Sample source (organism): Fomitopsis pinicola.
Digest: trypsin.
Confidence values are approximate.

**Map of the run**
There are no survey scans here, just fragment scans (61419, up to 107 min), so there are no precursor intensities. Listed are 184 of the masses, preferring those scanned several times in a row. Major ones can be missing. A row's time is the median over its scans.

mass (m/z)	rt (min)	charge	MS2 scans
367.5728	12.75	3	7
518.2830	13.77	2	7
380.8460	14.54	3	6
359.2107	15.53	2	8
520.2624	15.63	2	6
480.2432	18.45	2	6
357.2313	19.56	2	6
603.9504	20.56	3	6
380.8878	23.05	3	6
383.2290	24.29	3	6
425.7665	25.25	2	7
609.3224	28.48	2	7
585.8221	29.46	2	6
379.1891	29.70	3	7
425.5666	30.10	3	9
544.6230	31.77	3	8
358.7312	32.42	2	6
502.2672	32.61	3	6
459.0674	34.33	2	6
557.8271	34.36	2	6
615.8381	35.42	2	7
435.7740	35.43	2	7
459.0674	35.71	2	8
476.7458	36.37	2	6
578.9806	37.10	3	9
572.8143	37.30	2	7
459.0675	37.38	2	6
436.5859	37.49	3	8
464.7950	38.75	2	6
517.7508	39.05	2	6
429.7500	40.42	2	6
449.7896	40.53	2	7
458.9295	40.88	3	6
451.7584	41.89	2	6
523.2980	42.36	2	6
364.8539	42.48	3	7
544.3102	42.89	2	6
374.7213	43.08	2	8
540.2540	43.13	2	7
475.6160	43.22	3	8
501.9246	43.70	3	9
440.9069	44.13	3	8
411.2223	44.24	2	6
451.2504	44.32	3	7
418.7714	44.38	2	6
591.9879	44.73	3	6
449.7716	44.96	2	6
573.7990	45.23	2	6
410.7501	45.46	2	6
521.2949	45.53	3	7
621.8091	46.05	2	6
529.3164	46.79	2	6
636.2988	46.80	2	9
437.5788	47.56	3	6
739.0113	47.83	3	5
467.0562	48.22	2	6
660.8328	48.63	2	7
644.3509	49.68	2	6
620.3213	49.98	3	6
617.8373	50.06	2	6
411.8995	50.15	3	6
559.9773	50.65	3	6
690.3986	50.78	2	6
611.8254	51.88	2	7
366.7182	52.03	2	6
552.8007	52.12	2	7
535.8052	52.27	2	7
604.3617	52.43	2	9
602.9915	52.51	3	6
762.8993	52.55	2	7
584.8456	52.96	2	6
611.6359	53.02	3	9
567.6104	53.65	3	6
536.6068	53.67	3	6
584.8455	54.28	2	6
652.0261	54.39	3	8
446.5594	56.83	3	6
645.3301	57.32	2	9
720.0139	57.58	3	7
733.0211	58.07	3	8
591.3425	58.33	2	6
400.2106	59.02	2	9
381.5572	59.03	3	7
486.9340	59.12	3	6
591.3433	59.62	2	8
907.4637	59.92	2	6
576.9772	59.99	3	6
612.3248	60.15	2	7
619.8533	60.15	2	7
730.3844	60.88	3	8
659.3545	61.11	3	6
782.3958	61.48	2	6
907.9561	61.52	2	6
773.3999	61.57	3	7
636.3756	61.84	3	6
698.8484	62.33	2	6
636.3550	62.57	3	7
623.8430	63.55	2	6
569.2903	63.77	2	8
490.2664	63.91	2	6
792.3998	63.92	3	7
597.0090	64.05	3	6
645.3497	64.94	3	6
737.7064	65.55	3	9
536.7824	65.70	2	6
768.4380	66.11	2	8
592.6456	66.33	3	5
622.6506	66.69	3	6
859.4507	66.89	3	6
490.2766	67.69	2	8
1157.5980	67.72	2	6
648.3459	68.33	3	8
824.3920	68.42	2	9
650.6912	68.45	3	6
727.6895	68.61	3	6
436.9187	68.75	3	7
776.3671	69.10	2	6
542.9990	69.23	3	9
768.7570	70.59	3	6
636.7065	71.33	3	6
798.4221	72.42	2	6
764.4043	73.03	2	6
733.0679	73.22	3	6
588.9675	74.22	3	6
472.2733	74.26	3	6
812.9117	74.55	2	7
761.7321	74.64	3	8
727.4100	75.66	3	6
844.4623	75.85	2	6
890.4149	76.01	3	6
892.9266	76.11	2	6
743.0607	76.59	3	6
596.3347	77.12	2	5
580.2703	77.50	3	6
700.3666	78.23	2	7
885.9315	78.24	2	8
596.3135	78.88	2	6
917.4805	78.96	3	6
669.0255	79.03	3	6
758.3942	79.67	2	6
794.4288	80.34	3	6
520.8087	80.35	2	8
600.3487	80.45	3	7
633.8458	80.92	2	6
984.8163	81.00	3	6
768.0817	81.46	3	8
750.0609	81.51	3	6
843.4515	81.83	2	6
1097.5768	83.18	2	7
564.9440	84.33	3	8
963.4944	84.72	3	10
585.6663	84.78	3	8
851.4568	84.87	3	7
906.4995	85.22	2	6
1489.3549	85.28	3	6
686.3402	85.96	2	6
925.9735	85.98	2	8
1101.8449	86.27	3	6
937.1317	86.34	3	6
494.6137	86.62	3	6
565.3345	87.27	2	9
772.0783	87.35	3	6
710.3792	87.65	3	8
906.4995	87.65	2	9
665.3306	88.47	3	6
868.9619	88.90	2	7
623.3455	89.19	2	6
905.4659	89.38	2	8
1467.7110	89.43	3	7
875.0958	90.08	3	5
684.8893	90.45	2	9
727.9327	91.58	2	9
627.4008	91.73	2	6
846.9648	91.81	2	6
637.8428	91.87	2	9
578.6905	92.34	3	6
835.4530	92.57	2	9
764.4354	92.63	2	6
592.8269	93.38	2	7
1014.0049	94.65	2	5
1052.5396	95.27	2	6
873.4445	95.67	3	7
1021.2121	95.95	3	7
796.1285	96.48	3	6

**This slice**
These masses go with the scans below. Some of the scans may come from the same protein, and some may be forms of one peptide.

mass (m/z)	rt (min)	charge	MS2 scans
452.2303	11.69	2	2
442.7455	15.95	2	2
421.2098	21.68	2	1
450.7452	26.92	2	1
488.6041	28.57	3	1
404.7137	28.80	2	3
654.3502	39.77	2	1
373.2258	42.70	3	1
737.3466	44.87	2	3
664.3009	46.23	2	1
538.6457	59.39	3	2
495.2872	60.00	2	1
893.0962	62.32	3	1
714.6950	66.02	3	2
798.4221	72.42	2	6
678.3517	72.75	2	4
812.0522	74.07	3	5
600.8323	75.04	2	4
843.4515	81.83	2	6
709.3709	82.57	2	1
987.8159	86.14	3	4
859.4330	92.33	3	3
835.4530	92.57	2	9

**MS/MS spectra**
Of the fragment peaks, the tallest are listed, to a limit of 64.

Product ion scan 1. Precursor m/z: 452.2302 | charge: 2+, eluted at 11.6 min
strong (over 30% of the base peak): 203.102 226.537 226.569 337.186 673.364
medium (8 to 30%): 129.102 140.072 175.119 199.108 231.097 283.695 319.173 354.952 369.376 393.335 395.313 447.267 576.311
Peptide: TEPEKGSR (99%)
Fragment matches:
* 175.119 = y1+
* 203.102 = a2+
* 231.097 = b2+
* 319.173 = y3+
* 337.186 = y6++
* 447.267 = y4+
* 576.311 = y5+
* 673.364 = y6+

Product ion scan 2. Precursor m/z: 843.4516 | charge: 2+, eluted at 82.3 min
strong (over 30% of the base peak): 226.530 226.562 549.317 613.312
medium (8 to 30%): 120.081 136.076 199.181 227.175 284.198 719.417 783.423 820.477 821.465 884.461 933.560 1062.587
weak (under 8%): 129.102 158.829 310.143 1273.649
Peptide: LLGEFELTGIPPM(ox)PR (90%)
Fragment matches:
* 120.081 = imm(F)
* 199.181 = a2+
* 227.175 = b2+
* 284.198 = b3+
* 549.317 = y5-CH4SO+
* 613.312 = y5+
* 719.417 = y7-CH4SO+
* 783.423 = y7+
* 884.461 = y8+
* 1062.587 = y10-CH4SO+
* 1273.649 = y11+

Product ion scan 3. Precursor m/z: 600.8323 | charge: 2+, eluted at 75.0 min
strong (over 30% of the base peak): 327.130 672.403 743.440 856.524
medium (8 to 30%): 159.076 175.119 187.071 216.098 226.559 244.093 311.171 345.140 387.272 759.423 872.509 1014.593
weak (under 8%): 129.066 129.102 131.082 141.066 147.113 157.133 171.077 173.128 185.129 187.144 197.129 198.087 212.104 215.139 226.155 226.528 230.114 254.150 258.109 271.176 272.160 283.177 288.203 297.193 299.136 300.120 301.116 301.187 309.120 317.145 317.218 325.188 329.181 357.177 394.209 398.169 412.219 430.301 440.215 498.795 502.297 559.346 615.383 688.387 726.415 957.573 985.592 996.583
Peptide: DAGTIAGLDVLR (99%)
Fragment matches:
* 157.133 = internal IA-CO
* 159.076 = a2+
* 175.119 = y1+
* 185.129 = internal IA
* 187.071 = b2+
* 187.144 = internal TI-CO
* 197.129 = internal TI-H2O
* 212.104 = internal AGT-H2O
* 215.139 = internal TI
* 216.098 = a3+
* 230.114 = internal AGT
* 244.093 = b3+
* 254.150 = internal GTI-H2O
* 271.176 = y2-NH3+
* 272.160 = internal GTI
* 288.203 = y2+
* 317.145 = a4+
* 327.130 = b4-H2O+
* 345.140 = b4+
* 357.177 = internal AGLD
* 387.272 = y3+
* 440.215 = b5-H2O+
* 498.795 = y10-H2O++
* 502.297 = y4+
* 615.383 = y5+
* 672.403 = y6+
* 726.415 = y7-NH3+
* 743.440 = y7+
* 856.524 = y8+
* 957.573 = y9+
* 996.583 = y10-H2O+
* 1014.593 = y10+
Another precursor seems to contribute: GASLIAEELGLK, charge 2, m/z 600.85; its peaks: b2+ 129.066, y1+ 147.113, y3+ 317.218, b4+ 329.181, y4+ 430.301, y5+ 559.346, y6+ 688.387, y7+ 759.423, y8+ 872.509, y9+ 985.592

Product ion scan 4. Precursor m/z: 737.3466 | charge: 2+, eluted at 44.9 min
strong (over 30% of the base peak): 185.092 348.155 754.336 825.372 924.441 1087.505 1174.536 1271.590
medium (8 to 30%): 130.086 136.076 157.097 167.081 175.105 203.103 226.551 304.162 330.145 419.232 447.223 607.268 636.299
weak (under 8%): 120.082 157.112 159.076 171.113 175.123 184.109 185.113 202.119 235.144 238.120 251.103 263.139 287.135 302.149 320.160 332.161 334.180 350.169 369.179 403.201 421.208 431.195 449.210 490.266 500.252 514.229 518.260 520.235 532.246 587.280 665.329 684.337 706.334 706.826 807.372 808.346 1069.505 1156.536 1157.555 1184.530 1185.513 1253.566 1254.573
Peptide: TTPSYVAFSSEER (99%)
Fragment matches:
* 120.082 = imm(F)
* 136.076 = imm(Y)
* 171.113 = internal VA
* 175.105 = a2+
* 185.092 = b2-H2O+
* 203.103 = b2+
* 235.144 = internal YV-CO
* 251.103 = internal SY
* 263.139 = internal YV
* 287.135 = y2-NH3+
* 304.162 = y2+
* 330.145 = internal PSY-H2O
* 332.161 = internal SYV-H2O
* 348.155 = internal PSY
* 350.169 = internal SYV
* 369.179 = b4-H2O+
* 421.208 = internal SYVA
* 447.223 = internal PSYV
* 518.260 = internal PSYVA
* 520.235 = y4+
* 607.268 = y5+
* 636.299 = y11++
* 665.329 = internal PSYVAF
* 754.336 = y6+
* 808.346 = y7-NH3+
* 825.372 = y7+
* 924.441 = y8+
* 1087.505 = y9+
* 1156.536 = y10-H2O+
* 1174.536 = y10+
* 1254.573 = y11-NH3+
* 1271.590 = y11+

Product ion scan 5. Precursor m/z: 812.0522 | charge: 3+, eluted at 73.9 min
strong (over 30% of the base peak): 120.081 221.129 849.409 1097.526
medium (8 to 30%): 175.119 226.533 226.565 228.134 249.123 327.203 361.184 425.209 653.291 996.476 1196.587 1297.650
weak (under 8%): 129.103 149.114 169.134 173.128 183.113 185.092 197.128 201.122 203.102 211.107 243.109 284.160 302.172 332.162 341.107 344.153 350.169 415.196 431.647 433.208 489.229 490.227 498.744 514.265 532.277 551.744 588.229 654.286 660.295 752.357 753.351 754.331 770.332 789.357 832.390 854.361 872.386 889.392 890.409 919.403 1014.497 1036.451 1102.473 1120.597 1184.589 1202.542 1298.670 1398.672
Peptide: TFTTVEDNQTTVTFPVYEGER (99%)
Fragment matches:
* 120.081 = imm(F)
* 169.134 = internal PV-CO
* 173.128 = internal TV-CO
* 175.119 = y1+
* 183.113 = internal TV-H2O
* 185.092 = internal TT-H2O
* 197.128 = internal PV
* 201.122 = internal TV
* 203.102 = internal TT
* 221.129 = a2+
* 243.109 = internal NQ
* 249.123 = b2+
* 284.160 = internal TTV-H2O
* 302.172 = internal TTV
* 332.162 = b3-H2O+
* 344.153 = y3-NH3+
* 350.169 = b3+
* 361.184 = y3+
* 425.209 = y7++
* 433.208 = b4-H2O+
* 490.227 = y4+
* 498.744 = y8++
* 532.277 = b5-H2O+
* 653.291 = y5+
* 752.357 = y6+
* 832.390 = y7-NH3+
* 849.409 = y7+
* 996.476 = y8+
* 1036.451 = b9+
* 1097.526 = y9+
* 1196.587 = y10+
* 1297.650 = y11+
* 1398.672 = y12+

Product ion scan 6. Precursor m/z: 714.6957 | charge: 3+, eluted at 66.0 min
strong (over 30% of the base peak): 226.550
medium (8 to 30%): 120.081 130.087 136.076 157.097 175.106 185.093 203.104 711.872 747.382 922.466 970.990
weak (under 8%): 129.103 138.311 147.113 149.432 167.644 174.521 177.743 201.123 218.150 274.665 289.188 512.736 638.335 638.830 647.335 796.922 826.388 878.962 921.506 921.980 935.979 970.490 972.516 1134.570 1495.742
Peptide: TTPSYVAFSSEERLIGDAAK (90%)
Fragment matches:
* 120.081 = imm(F)
* 129.103 = y1-H2O+
* 130.087 = y1-NH3+
* 136.076 = imm(Y)
* 147.113 = y1+
* 175.106 = a2+
* 185.093 = b2-H2O+
* 201.123 = y2-NH3+
* 203.104 = b2+
* 218.150 = y2+
* 289.188 = y3+
* 638.335 = y12++
* 647.335 = y18+++
* 711.872 = y13++
* 747.382 = y14++
* 796.922 = y15++
* 921.980 = y17++
* 970.490 = y18++
* 970.990 = y18++ iso1

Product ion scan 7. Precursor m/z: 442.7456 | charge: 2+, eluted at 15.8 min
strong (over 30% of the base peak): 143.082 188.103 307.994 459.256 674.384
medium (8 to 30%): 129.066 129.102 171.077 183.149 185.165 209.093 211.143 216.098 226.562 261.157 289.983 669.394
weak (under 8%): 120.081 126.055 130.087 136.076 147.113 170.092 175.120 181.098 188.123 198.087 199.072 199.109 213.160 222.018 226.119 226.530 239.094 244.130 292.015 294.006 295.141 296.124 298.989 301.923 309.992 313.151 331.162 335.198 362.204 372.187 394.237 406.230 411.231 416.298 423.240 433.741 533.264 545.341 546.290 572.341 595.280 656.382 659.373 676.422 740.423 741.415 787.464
Peptide: NTPIPTNK (99%)
Fragment matches:
* 129.102 = y1-H2O+
* 130.087 = y1-NH3+
* 147.113 = y1+
* 188.103 = a2+
* 198.087 = b2-H2O+
* 199.072 = b2-NH3+
* 216.098 = b2+
* 244.130 = y2-NH3+
* 261.157 = y2+
* 295.141 = b3-H2O+
* 296.124 = b3-NH3+
* 313.151 = b3+
* 335.198 = y6++
* 362.204 = y3+
* 433.741 = parent-H2O++
* 459.256 = y4+
* 572.341 = y5+
* 669.394 = y6+

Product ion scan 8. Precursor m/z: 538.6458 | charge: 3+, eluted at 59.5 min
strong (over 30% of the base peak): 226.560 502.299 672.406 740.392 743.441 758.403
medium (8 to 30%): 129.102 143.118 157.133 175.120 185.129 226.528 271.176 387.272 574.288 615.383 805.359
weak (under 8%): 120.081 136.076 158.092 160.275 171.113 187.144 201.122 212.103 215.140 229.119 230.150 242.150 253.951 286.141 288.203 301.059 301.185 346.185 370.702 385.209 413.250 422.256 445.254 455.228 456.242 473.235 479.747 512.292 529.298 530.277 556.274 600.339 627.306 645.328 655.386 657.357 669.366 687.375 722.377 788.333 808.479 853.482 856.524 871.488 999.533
Against scan 3, the neutral mass is about 413.27 Da heavier. The peaks in common include that scan's y1+, y2+, y3+, y4+, y5+, y6+, y7+ and y8+. Shifted by that mass: scan 3's b2+ to 600.339 (b6+ here), b3+ to 657.357 (b7+ here), b4+ to 758.403 (b8+ here).
Peptide: LATKDAGTIAGLDVLR (99%)
Fragment matches:
* 143.118 = internal GL-CO
* 157.133 = a2+
* 158.092 = y1-NH3+
* 171.113 = internal GL
* 175.120 = y1+
* 185.129 = b2+
* 187.144 = internal TI-CO
* 201.122 = internal LD-CO
* 215.140 = internal TI
* 229.119 = internal LD
* 230.150 = internal TK
* 242.150 = internal IAG
* 271.176 = y2-NH3+
* 286.141 = internal GLD
* 288.203 = y2+
* 301.185 = internal ATK
* 370.702 = b8-H2O++
* 385.209 = internal GLDV
* 387.272 = y3+
* 502.299 = y4+
* 529.298 = b5+
* 600.339 = b6+
* 615.383 = y5+
* 657.357 = b7+
* 672.406 = y6+
* 740.392 = b8-H2O+
* 743.441 = y7+
* 758.403 = b8+
* 853.482 = b9-H2O+
* 856.524 = y8+
* 871.488 = b9+
Another precursor seems to contribute: IKFPNIVC(cam)AEVGNR, charge 3, m/z 539.62; its peaks: y3+ 346.185, y4+ 445.254, y6+ 645.328, y7+ 805.359

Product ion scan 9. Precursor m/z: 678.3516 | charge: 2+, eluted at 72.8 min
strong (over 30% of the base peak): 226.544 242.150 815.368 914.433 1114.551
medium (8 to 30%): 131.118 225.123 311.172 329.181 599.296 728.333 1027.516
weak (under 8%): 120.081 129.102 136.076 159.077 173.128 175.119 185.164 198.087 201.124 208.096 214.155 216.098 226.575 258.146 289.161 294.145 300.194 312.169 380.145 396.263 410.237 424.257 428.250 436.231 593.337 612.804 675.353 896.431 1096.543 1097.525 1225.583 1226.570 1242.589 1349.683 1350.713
Peptide: IQSLVSEYFGGR (99%)
Fragment matches:
* 120.081 = imm(F)
* 136.076 = imm(Y)
* 173.128 = internal SL-CO
* 175.119 = y1+
* 198.087 = internal QS-H2O
* 201.124 = internal SL
* 214.155 = a2+
* 216.098 = internal QS
* 225.123 = b2-NH3+
* 242.150 = b2+
* 289.161 = y3+
* 300.194 = internal SLV
* 311.172 = b3-H2O+
* 329.181 = b3+
* 380.145 = internal SEY
* 424.257 = b4-H2O+
* 428.250 = internal QSLV
* 436.231 = y4+
* 599.296 = y5+
* 612.804 = y11-H2O++
* 728.333 = y6+
* 815.368 = y7+
* 896.431 = y8-H2O+
* 914.433 = y8+
* 1027.516 = y9+
* 1096.543 = y10-H2O+
* 1097.525 = y10-NH3+
* 1114.551 = y10+
* 1225.583 = y11-NH3+

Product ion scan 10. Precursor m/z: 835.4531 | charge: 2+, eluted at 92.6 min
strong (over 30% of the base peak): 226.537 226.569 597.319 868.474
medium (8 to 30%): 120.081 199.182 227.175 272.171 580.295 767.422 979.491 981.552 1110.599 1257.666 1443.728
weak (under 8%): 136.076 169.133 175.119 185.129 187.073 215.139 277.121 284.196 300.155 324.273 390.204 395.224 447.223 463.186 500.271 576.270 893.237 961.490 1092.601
Against scan 2, this peptide measures about 16.00 Da lighter. Recurring here: scan 2's b2+ and b3+. Moved by the same mass: that scan's y5+ to 597.319, y7+ to 767.422, y8+ to 868.474, y11+ to 1257.666.
Peptide: LLGEFELTGIPPMPR (99%)
Fragment matches:
* 120.081 = imm(F)
* 175.119 = y1+
* 187.073 = internal GE
* 199.182 = a2+
* 215.139 = internal LT
* 227.175 = b2+
* 272.171 = y2+
* 284.196 = b3+
* 300.155 = internal LGE
* 390.204 = internal FEL
* 447.223 = internal LGEF
* 463.186 = internal GEFE
* 580.295 = y5-NH3+
* 597.319 = y5+
* 767.422 = y7+
* 868.474 = y8+
* 981.552 = y9+
* 1110.599 = y10+
* 1257.666 = y11+
* 1443.728 = y13+

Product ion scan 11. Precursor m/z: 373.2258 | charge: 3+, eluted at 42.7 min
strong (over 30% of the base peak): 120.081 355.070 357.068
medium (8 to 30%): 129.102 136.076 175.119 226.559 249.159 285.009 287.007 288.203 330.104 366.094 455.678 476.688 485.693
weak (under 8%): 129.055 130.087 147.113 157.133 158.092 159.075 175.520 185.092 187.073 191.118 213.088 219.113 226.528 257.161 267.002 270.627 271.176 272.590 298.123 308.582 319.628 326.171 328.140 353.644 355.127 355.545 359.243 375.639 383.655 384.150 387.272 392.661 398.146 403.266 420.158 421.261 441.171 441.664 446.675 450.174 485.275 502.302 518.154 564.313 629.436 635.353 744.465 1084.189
Peptide: YLPDLIAGKK (85%)
Fragment matches:
* 129.102 = y1-H2O+
* 130.087 = y1-NH3+
* 136.076 = imm(Y)
* 147.113 = y1+
* 249.159 = a2+
* 403.266 = y4+
* 421.261 = y8++
* 629.436 = y6+
* 744.465 = y7+

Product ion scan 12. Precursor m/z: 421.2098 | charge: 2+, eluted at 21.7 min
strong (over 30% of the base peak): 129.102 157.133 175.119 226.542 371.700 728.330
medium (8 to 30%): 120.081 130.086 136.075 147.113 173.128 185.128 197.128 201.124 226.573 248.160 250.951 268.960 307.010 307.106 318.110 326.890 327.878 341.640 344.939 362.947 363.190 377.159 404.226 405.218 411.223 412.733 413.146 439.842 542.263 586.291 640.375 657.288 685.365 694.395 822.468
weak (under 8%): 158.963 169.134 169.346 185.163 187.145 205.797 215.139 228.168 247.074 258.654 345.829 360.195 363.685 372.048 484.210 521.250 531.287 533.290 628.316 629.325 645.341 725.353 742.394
Peptide: IADMYTK (99%)
Fragment matches:
* 129.102 = y1-H2O+
* 130.086 = y1-NH3+
* 136.075 = imm(Y)
* 147.113 = y1+
* 157.133 = a2+
* 185.128 = b2+
* 248.160 = y2+
* 318.110 = internal ADM
* 411.223 = y3+
* 542.263 = y4+
* 657.288 = y5+
* 728.330 = y6+

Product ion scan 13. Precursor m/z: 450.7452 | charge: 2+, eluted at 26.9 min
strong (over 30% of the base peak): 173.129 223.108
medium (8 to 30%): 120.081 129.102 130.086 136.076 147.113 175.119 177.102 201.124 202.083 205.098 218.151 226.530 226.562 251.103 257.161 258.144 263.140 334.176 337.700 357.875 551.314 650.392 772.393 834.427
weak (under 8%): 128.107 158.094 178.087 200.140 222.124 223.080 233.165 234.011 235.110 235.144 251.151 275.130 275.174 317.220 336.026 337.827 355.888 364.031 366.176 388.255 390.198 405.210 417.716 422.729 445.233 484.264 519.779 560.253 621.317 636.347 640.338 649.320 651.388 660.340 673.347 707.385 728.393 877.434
Peptide: SYVYAVAK (99%)
Fragment matches:
* 129.102 = y1-H2O+
* 130.086 = y1-NH3+
* 136.076 = imm(Y)
* 147.113 = y1+
* 200.140 = y2-H2O+
* 201.124 = y2-NH3+
* 218.151 = y2+
* 223.108 = a2+
* 251.103 = b2+
* 317.220 = y3+
* 334.176 = internal VYA
* 388.255 = y4+
* 551.314 = y5+
* 650.392 = y6+

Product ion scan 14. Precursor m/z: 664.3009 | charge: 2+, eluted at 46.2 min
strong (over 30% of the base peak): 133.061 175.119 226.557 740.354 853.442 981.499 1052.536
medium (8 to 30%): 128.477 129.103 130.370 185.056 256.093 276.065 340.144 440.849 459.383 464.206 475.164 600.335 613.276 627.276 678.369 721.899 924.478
Peptide: DC(cam)AGAILYSSDR (99%)
Fragment matches:
* 175.119 = y1+
* 276.065 = b2+
* 464.206 = y4+
* 475.164 = b5+
* 627.276 = y5+
* 740.354 = y6+
* 853.442 = y7+
* 924.478 = y8+
* 981.499 = y9+
* 1052.536 = y10+

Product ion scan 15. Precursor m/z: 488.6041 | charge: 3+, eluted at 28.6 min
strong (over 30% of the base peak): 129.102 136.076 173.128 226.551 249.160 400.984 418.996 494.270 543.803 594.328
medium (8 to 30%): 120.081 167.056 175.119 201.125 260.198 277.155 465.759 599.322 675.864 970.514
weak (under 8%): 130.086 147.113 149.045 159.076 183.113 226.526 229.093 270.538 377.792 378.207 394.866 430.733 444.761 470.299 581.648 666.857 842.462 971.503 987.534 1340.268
Peptide: LYTVGAGTQEIRR (99%)
Fragment matches:
* 136.076 = imm(Y)
* 159.076 = internal GT
* 173.128 = internal TV-CO
* 175.119 = y1+
* 183.113 = internal TV-H2O
* 201.125 = internal TV
* 249.160 = a2+
* 277.155 = b2+
* 465.759 = y8++
* 494.270 = y9++
* 543.803 = y10++
* 594.328 = y11++
* 666.857 = y12-H2O++
* 675.864 = y12++
* 970.514 = y9-NH3+
* 987.534 = y9+

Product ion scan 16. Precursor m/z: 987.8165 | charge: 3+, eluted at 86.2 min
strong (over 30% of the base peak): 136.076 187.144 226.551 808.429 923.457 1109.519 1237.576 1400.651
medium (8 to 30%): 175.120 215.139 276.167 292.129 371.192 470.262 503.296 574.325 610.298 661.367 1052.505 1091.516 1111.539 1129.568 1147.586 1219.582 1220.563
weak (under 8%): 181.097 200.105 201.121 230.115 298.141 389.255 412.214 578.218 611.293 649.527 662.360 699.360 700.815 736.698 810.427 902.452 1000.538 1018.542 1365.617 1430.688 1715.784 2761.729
Peptide: TLSSVTQTTVEVDSLYQGEDFSANITR (99%)
Fragment matches:
* 136.076 = imm(Y)
* 175.120 = y1+
* 187.144 = a2+
* 201.121 = internal LS
* 215.139 = b2+
* 230.115 = internal TQ
* 276.167 = y2+
* 292.129 = internal YQ
* 371.192 = b4-H2O+
* 389.255 = y3+
* 470.262 = b5-H2O+
* 503.296 = y4+
* 574.325 = y5+
* 610.298 = y11-H2O++
* 661.367 = y6+
* 699.360 = b7-H2O+
* 700.815 = y12++
* 808.429 = y7+
* 902.452 = b9-NH3+
* 923.457 = y8+
* 1000.538 = b10-H2O+
* 1018.542 = b10+
* 1052.505 = y9+
* 1091.516 = y10-H2O+
* 1109.519 = y10+
* 1129.568 = b11-H2O+
* 1147.586 = b11+
* 1219.582 = y11-H2O+
* 1220.563 = y11-NH3+
* 1237.576 = y11+
* 1365.617 = y25-NH3++
* 1400.651 = y12+
* 1430.688 = y26++
* 1715.784 = y15+

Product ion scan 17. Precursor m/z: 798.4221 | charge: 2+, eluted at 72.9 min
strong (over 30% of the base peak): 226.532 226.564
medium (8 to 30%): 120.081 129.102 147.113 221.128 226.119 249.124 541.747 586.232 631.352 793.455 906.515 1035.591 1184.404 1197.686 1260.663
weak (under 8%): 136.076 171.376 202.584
Peptide: TFSPQEISSM(ox)VLIK (90%)
Fragment matches:
* 120.081 = imm(F)
* 129.102 = y1-H2O+
* 147.113 = y1+
* 221.128 = a2+
* 249.124 = b2+
* 793.455 = y7+
* 1035.591 = y9+

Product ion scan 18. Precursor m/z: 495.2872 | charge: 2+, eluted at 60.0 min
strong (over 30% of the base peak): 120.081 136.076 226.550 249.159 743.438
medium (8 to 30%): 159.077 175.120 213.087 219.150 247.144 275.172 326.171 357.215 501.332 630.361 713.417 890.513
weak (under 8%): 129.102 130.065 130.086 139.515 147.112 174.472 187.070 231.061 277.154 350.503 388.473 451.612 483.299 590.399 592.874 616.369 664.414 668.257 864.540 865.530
Relative to scan 11, the neutral mass is about 128.10 Da lighter. Recurring here: that scan's y1+. Moved by the same mass, divided by the ion's charge: that scan's y4+ to 275.172 (y3+ here), y6+ to 501.332 (y5+ here), y7+ to 616.369 (y6+ here), y8++ to 357.215 (y7++ here).
Peptide: YLPDLIAGK (99%)
Fragment matches:
* 129.102 = y1-H2O+
* 130.086 = y1-NH3+
* 136.076 = imm(Y)
* 147.112 = y1+
* 249.159 = a2+
* 275.172 = y3+
* 277.154 = b2+
* 326.171 = internal LPD
* 357.215 = y7++
* 501.332 = y5+
* 616.369 = y6+
* 713.417 = y7+

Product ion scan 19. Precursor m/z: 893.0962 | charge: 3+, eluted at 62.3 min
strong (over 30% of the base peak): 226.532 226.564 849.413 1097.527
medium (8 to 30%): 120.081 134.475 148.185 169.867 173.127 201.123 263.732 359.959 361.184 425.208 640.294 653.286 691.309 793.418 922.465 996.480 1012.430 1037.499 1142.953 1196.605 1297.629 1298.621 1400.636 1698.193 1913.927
Compared with scan 5, this peptide measures about 243.13 Da heavier. Shared peaks include scan 5's y3+, y5+, y7+, y7++, y8+, y9+, y10+ and y11+.
Peptide: SRTFTTVEDNQTTVTFPVYEGER (99%)
Fragment matches:
* 120.081 = imm(F)
* 173.127 = internal TV-CO
* 201.123 = internal TV
* 361.184 = y3+
* 425.208 = y7++
* 640.294 = b11++
* 653.286 = y5+
* 793.418 = b7+
* 849.413 = y7+
* 922.465 = b8+
* 996.480 = y8+
* 1037.499 = b9+
* 1097.527 = y9+
* 1196.605 = y10+
* 1297.629 = y11+
* 1298.621 = y11+ iso1

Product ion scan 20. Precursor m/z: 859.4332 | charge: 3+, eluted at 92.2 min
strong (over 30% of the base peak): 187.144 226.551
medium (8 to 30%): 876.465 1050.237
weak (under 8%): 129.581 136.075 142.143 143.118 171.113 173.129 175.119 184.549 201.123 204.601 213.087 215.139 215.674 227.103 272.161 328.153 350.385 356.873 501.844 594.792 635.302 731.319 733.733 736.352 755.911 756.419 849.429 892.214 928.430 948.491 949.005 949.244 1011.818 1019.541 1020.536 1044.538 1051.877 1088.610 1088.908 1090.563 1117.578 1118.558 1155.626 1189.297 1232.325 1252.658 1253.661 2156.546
Peptide: SINPDEAVAYGAAVQAAVLTGQTSDK (90%)
Fragment matches:
* 136.075 = imm(Y)
* 173.129 = a2+
* 201.123 = b2+
* 635.302 = y6+
* 736.352 = y7+
* 849.429 = y8+
* 948.491 = y9+
* 1019.541 = y10+
* 1020.536 = y10+ iso1
* 1090.563 = y11+

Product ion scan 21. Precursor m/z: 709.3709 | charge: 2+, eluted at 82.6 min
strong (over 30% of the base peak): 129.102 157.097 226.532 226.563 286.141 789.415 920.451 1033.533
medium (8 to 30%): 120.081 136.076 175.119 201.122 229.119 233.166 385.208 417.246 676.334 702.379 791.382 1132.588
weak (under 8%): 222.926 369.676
Peptide: GVEVLMSGLDLER (99%)
Fragment matches:
* 129.102 = a2+
* 157.097 = b2+
* 175.119 = y1+
* 201.122 = internal VE-CO
* 229.119 = internal VE
* 286.141 = b3+
* 385.208 = b4+
* 417.246 = y3+
* 702.379 = y6+
* 789.415 = y7+
* 920.451 = y8+
* 1033.533 = y9+

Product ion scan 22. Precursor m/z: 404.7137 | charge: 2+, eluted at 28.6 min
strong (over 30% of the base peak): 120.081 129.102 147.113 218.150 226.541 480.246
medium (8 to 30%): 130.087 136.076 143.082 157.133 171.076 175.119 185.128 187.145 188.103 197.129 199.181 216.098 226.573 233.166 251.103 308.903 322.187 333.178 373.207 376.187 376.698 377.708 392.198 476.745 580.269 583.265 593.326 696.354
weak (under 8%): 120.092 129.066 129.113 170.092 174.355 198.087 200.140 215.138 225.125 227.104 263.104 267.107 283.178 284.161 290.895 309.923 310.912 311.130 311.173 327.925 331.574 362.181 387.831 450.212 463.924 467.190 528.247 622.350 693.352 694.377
Peptide: NTIFDAK (99%)
Fragment matches:
* 120.081 = imm(F)
* 129.102 = y1-H2O+
* 130.087 = y1-NH3+
* 147.113 = y1+
* 188.103 = a2+
* 198.087 = b2-H2O+
* 200.140 = y2-H2O+
* 216.098 = b2+
* 218.150 = y2+
* 311.173 = b3-H2O+
* 333.178 = y3+
* 376.187 = internal IFD
* 480.246 = y4+
* 593.326 = y5+
* 694.377 = y6+

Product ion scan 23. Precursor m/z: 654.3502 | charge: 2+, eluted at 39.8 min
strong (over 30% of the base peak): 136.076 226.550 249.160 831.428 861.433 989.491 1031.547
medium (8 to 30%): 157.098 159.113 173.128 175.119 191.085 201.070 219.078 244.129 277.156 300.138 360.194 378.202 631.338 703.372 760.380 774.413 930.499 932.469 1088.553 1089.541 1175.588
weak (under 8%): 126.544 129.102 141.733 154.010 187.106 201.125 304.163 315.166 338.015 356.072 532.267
Compared with scan 15, the neutral mass is about 156.10 Da lighter. Recurring here: scan 15's b2+ and y1+. Moved by the same mass: scan 15's y9+ to 831.428 (y8+ here).
Peptide: LYTVGAGTQEIR (99%)
Fragment matches:
* 136.076 = imm(Y)
* 175.119 = y1+
* 249.160 = a2+
* 277.156 = b2+
* 360.194 = b3-H2O+
* 378.202 = b3+
* 703.372 = y6+
* 774.413 = y7+
* 831.428 = y8+
* 930.499 = y9+
* 1031.547 = y10+
Another precursor seems to contribute: MSVGATEVEVER, charge 2, m/z 653.82; its peaks: b2+ 219.078, y2+ 304.163, y5+ 631.338, y6+ 760.380, y7+ 861.433, y8+ 932.469, y9+ 989.491, y10+ 1088.553, y11+ 1175.588

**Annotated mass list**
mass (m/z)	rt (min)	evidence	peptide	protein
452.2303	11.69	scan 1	TEPEKGSR	Acyl-CoA dehydrogenase NM domain-like protein (S8E1H6)
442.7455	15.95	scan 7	NTPIPTNK	non-chaperonin molecular chaperone ATPase (S8ENZ4)
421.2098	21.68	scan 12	IADMYTK	Acyl-CoA dehydrogenase NM domain-like protein (S8E1H6)
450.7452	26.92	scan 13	SYVYAVAK	Acyl-CoA dehydrogenase NM domain-like protein (S8E1H6)
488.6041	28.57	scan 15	LYTVGAGTQEIRR	Acyl-CoA dehydrogenase NM domain-like protein (S8E1H6)
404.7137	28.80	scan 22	NTIFDAK	non-chaperonin molecular chaperone ATPase (S8ENZ4)
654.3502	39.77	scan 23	LYTVGAGTQEIR	Acyl-CoA dehydrogenase NM domain-like protein (S8E1H6)
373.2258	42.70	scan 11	YLPDLIAGKK	Acyl-CoA dehydrogenase NM domain-like protein (S8E1H6)
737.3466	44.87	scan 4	TTPSYVAFSSEER	non-chaperonin molecular chaperone ATPase (S8ENZ4)
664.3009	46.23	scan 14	DC(cam)AGAILYSSDR	Acyl-CoA dehydrogenase NM domain-like protein (S8E1H6)
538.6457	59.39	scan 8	LATKDAGTIAGLDVLR	non-chaperonin molecular chaperone ATPase (S8ENZ4)
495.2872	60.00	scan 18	YLPDLIAGK	Acyl-CoA dehydrogenase NM domain-like protein (S8E1H6)
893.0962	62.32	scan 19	SRTFTTVEDNQTTVTFPVYEGER	non-chaperonin molecular chaperone ATPase (S8ENZ4)
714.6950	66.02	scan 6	TTPSYVAFSSEERLIGDAAK	non-chaperonin molecular chaperone ATPase (S8ENZ4)
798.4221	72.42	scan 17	TFSPQEISSM(ox)VLIK	non-chaperonin molecular chaperone ATPase (S8ENZ4)
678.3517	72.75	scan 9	IQSLVSEYFGGR	non-chaperonin molecular chaperone ATPase (S8ENZ4)
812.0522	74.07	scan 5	TFTTVEDNQTTVTFPVYEGER	non-chaperonin molecular chaperone ATPase (S8ENZ4)
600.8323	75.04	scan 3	DAGTIAGLDVLR	non-chaperonin molecular chaperone ATPase (S8ENZ4)
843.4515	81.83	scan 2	LLGEFELTGIPPM(ox)PR	non-chaperonin molecular chaperone ATPase (S8ENZ4)
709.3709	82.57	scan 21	GVEVLMSGLDLER	Acyl-CoA dehydrogenase NM domain-like protein (S8E1H6)
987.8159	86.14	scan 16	TLSSVTQTTVEVDSLYQGEDFSANITR	non-chaperonin molecular chaperone ATPase (S8ENZ4)
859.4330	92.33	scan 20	SINPDEAVAYGAAVQAAVLTGQTSDK	non-chaperonin molecular chaperone ATPase (S8ENZ4)
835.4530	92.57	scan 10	LLGEFELTGIPPMPR	non-chaperonin molecular chaperone ATPase (S8ENZ4)

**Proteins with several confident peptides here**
- Scans 1, 11, 12, 13, 14, 15, 18, 21 and 23: 9 peptides of Acyl-CoA dehydrogenase NM domain-like protein (FOMPIDRAFT_1037237, S8E1H6, Fomitopsis schrenkii). These scans cover residues 149-158, 211-218, 270-282, 324-330, 336-343, 354-365 and 397-409 of its 425 residues.
- Scans 2, 3, 4, 5, 6, 7, 8, 9, 10, 16, 17, 19, 20 and 22: 13 peptides of non-chaperonin molecular chaperone ATPase (FOMPIDRAFT_1021055, S8ENZ4, Fomitopsis schrenkii). These scans cover residues 41-60, 69-75, 117-130, 160-175, 277-303, 350-361, 366-391, 421-451 and 459-473 of its 614 residues.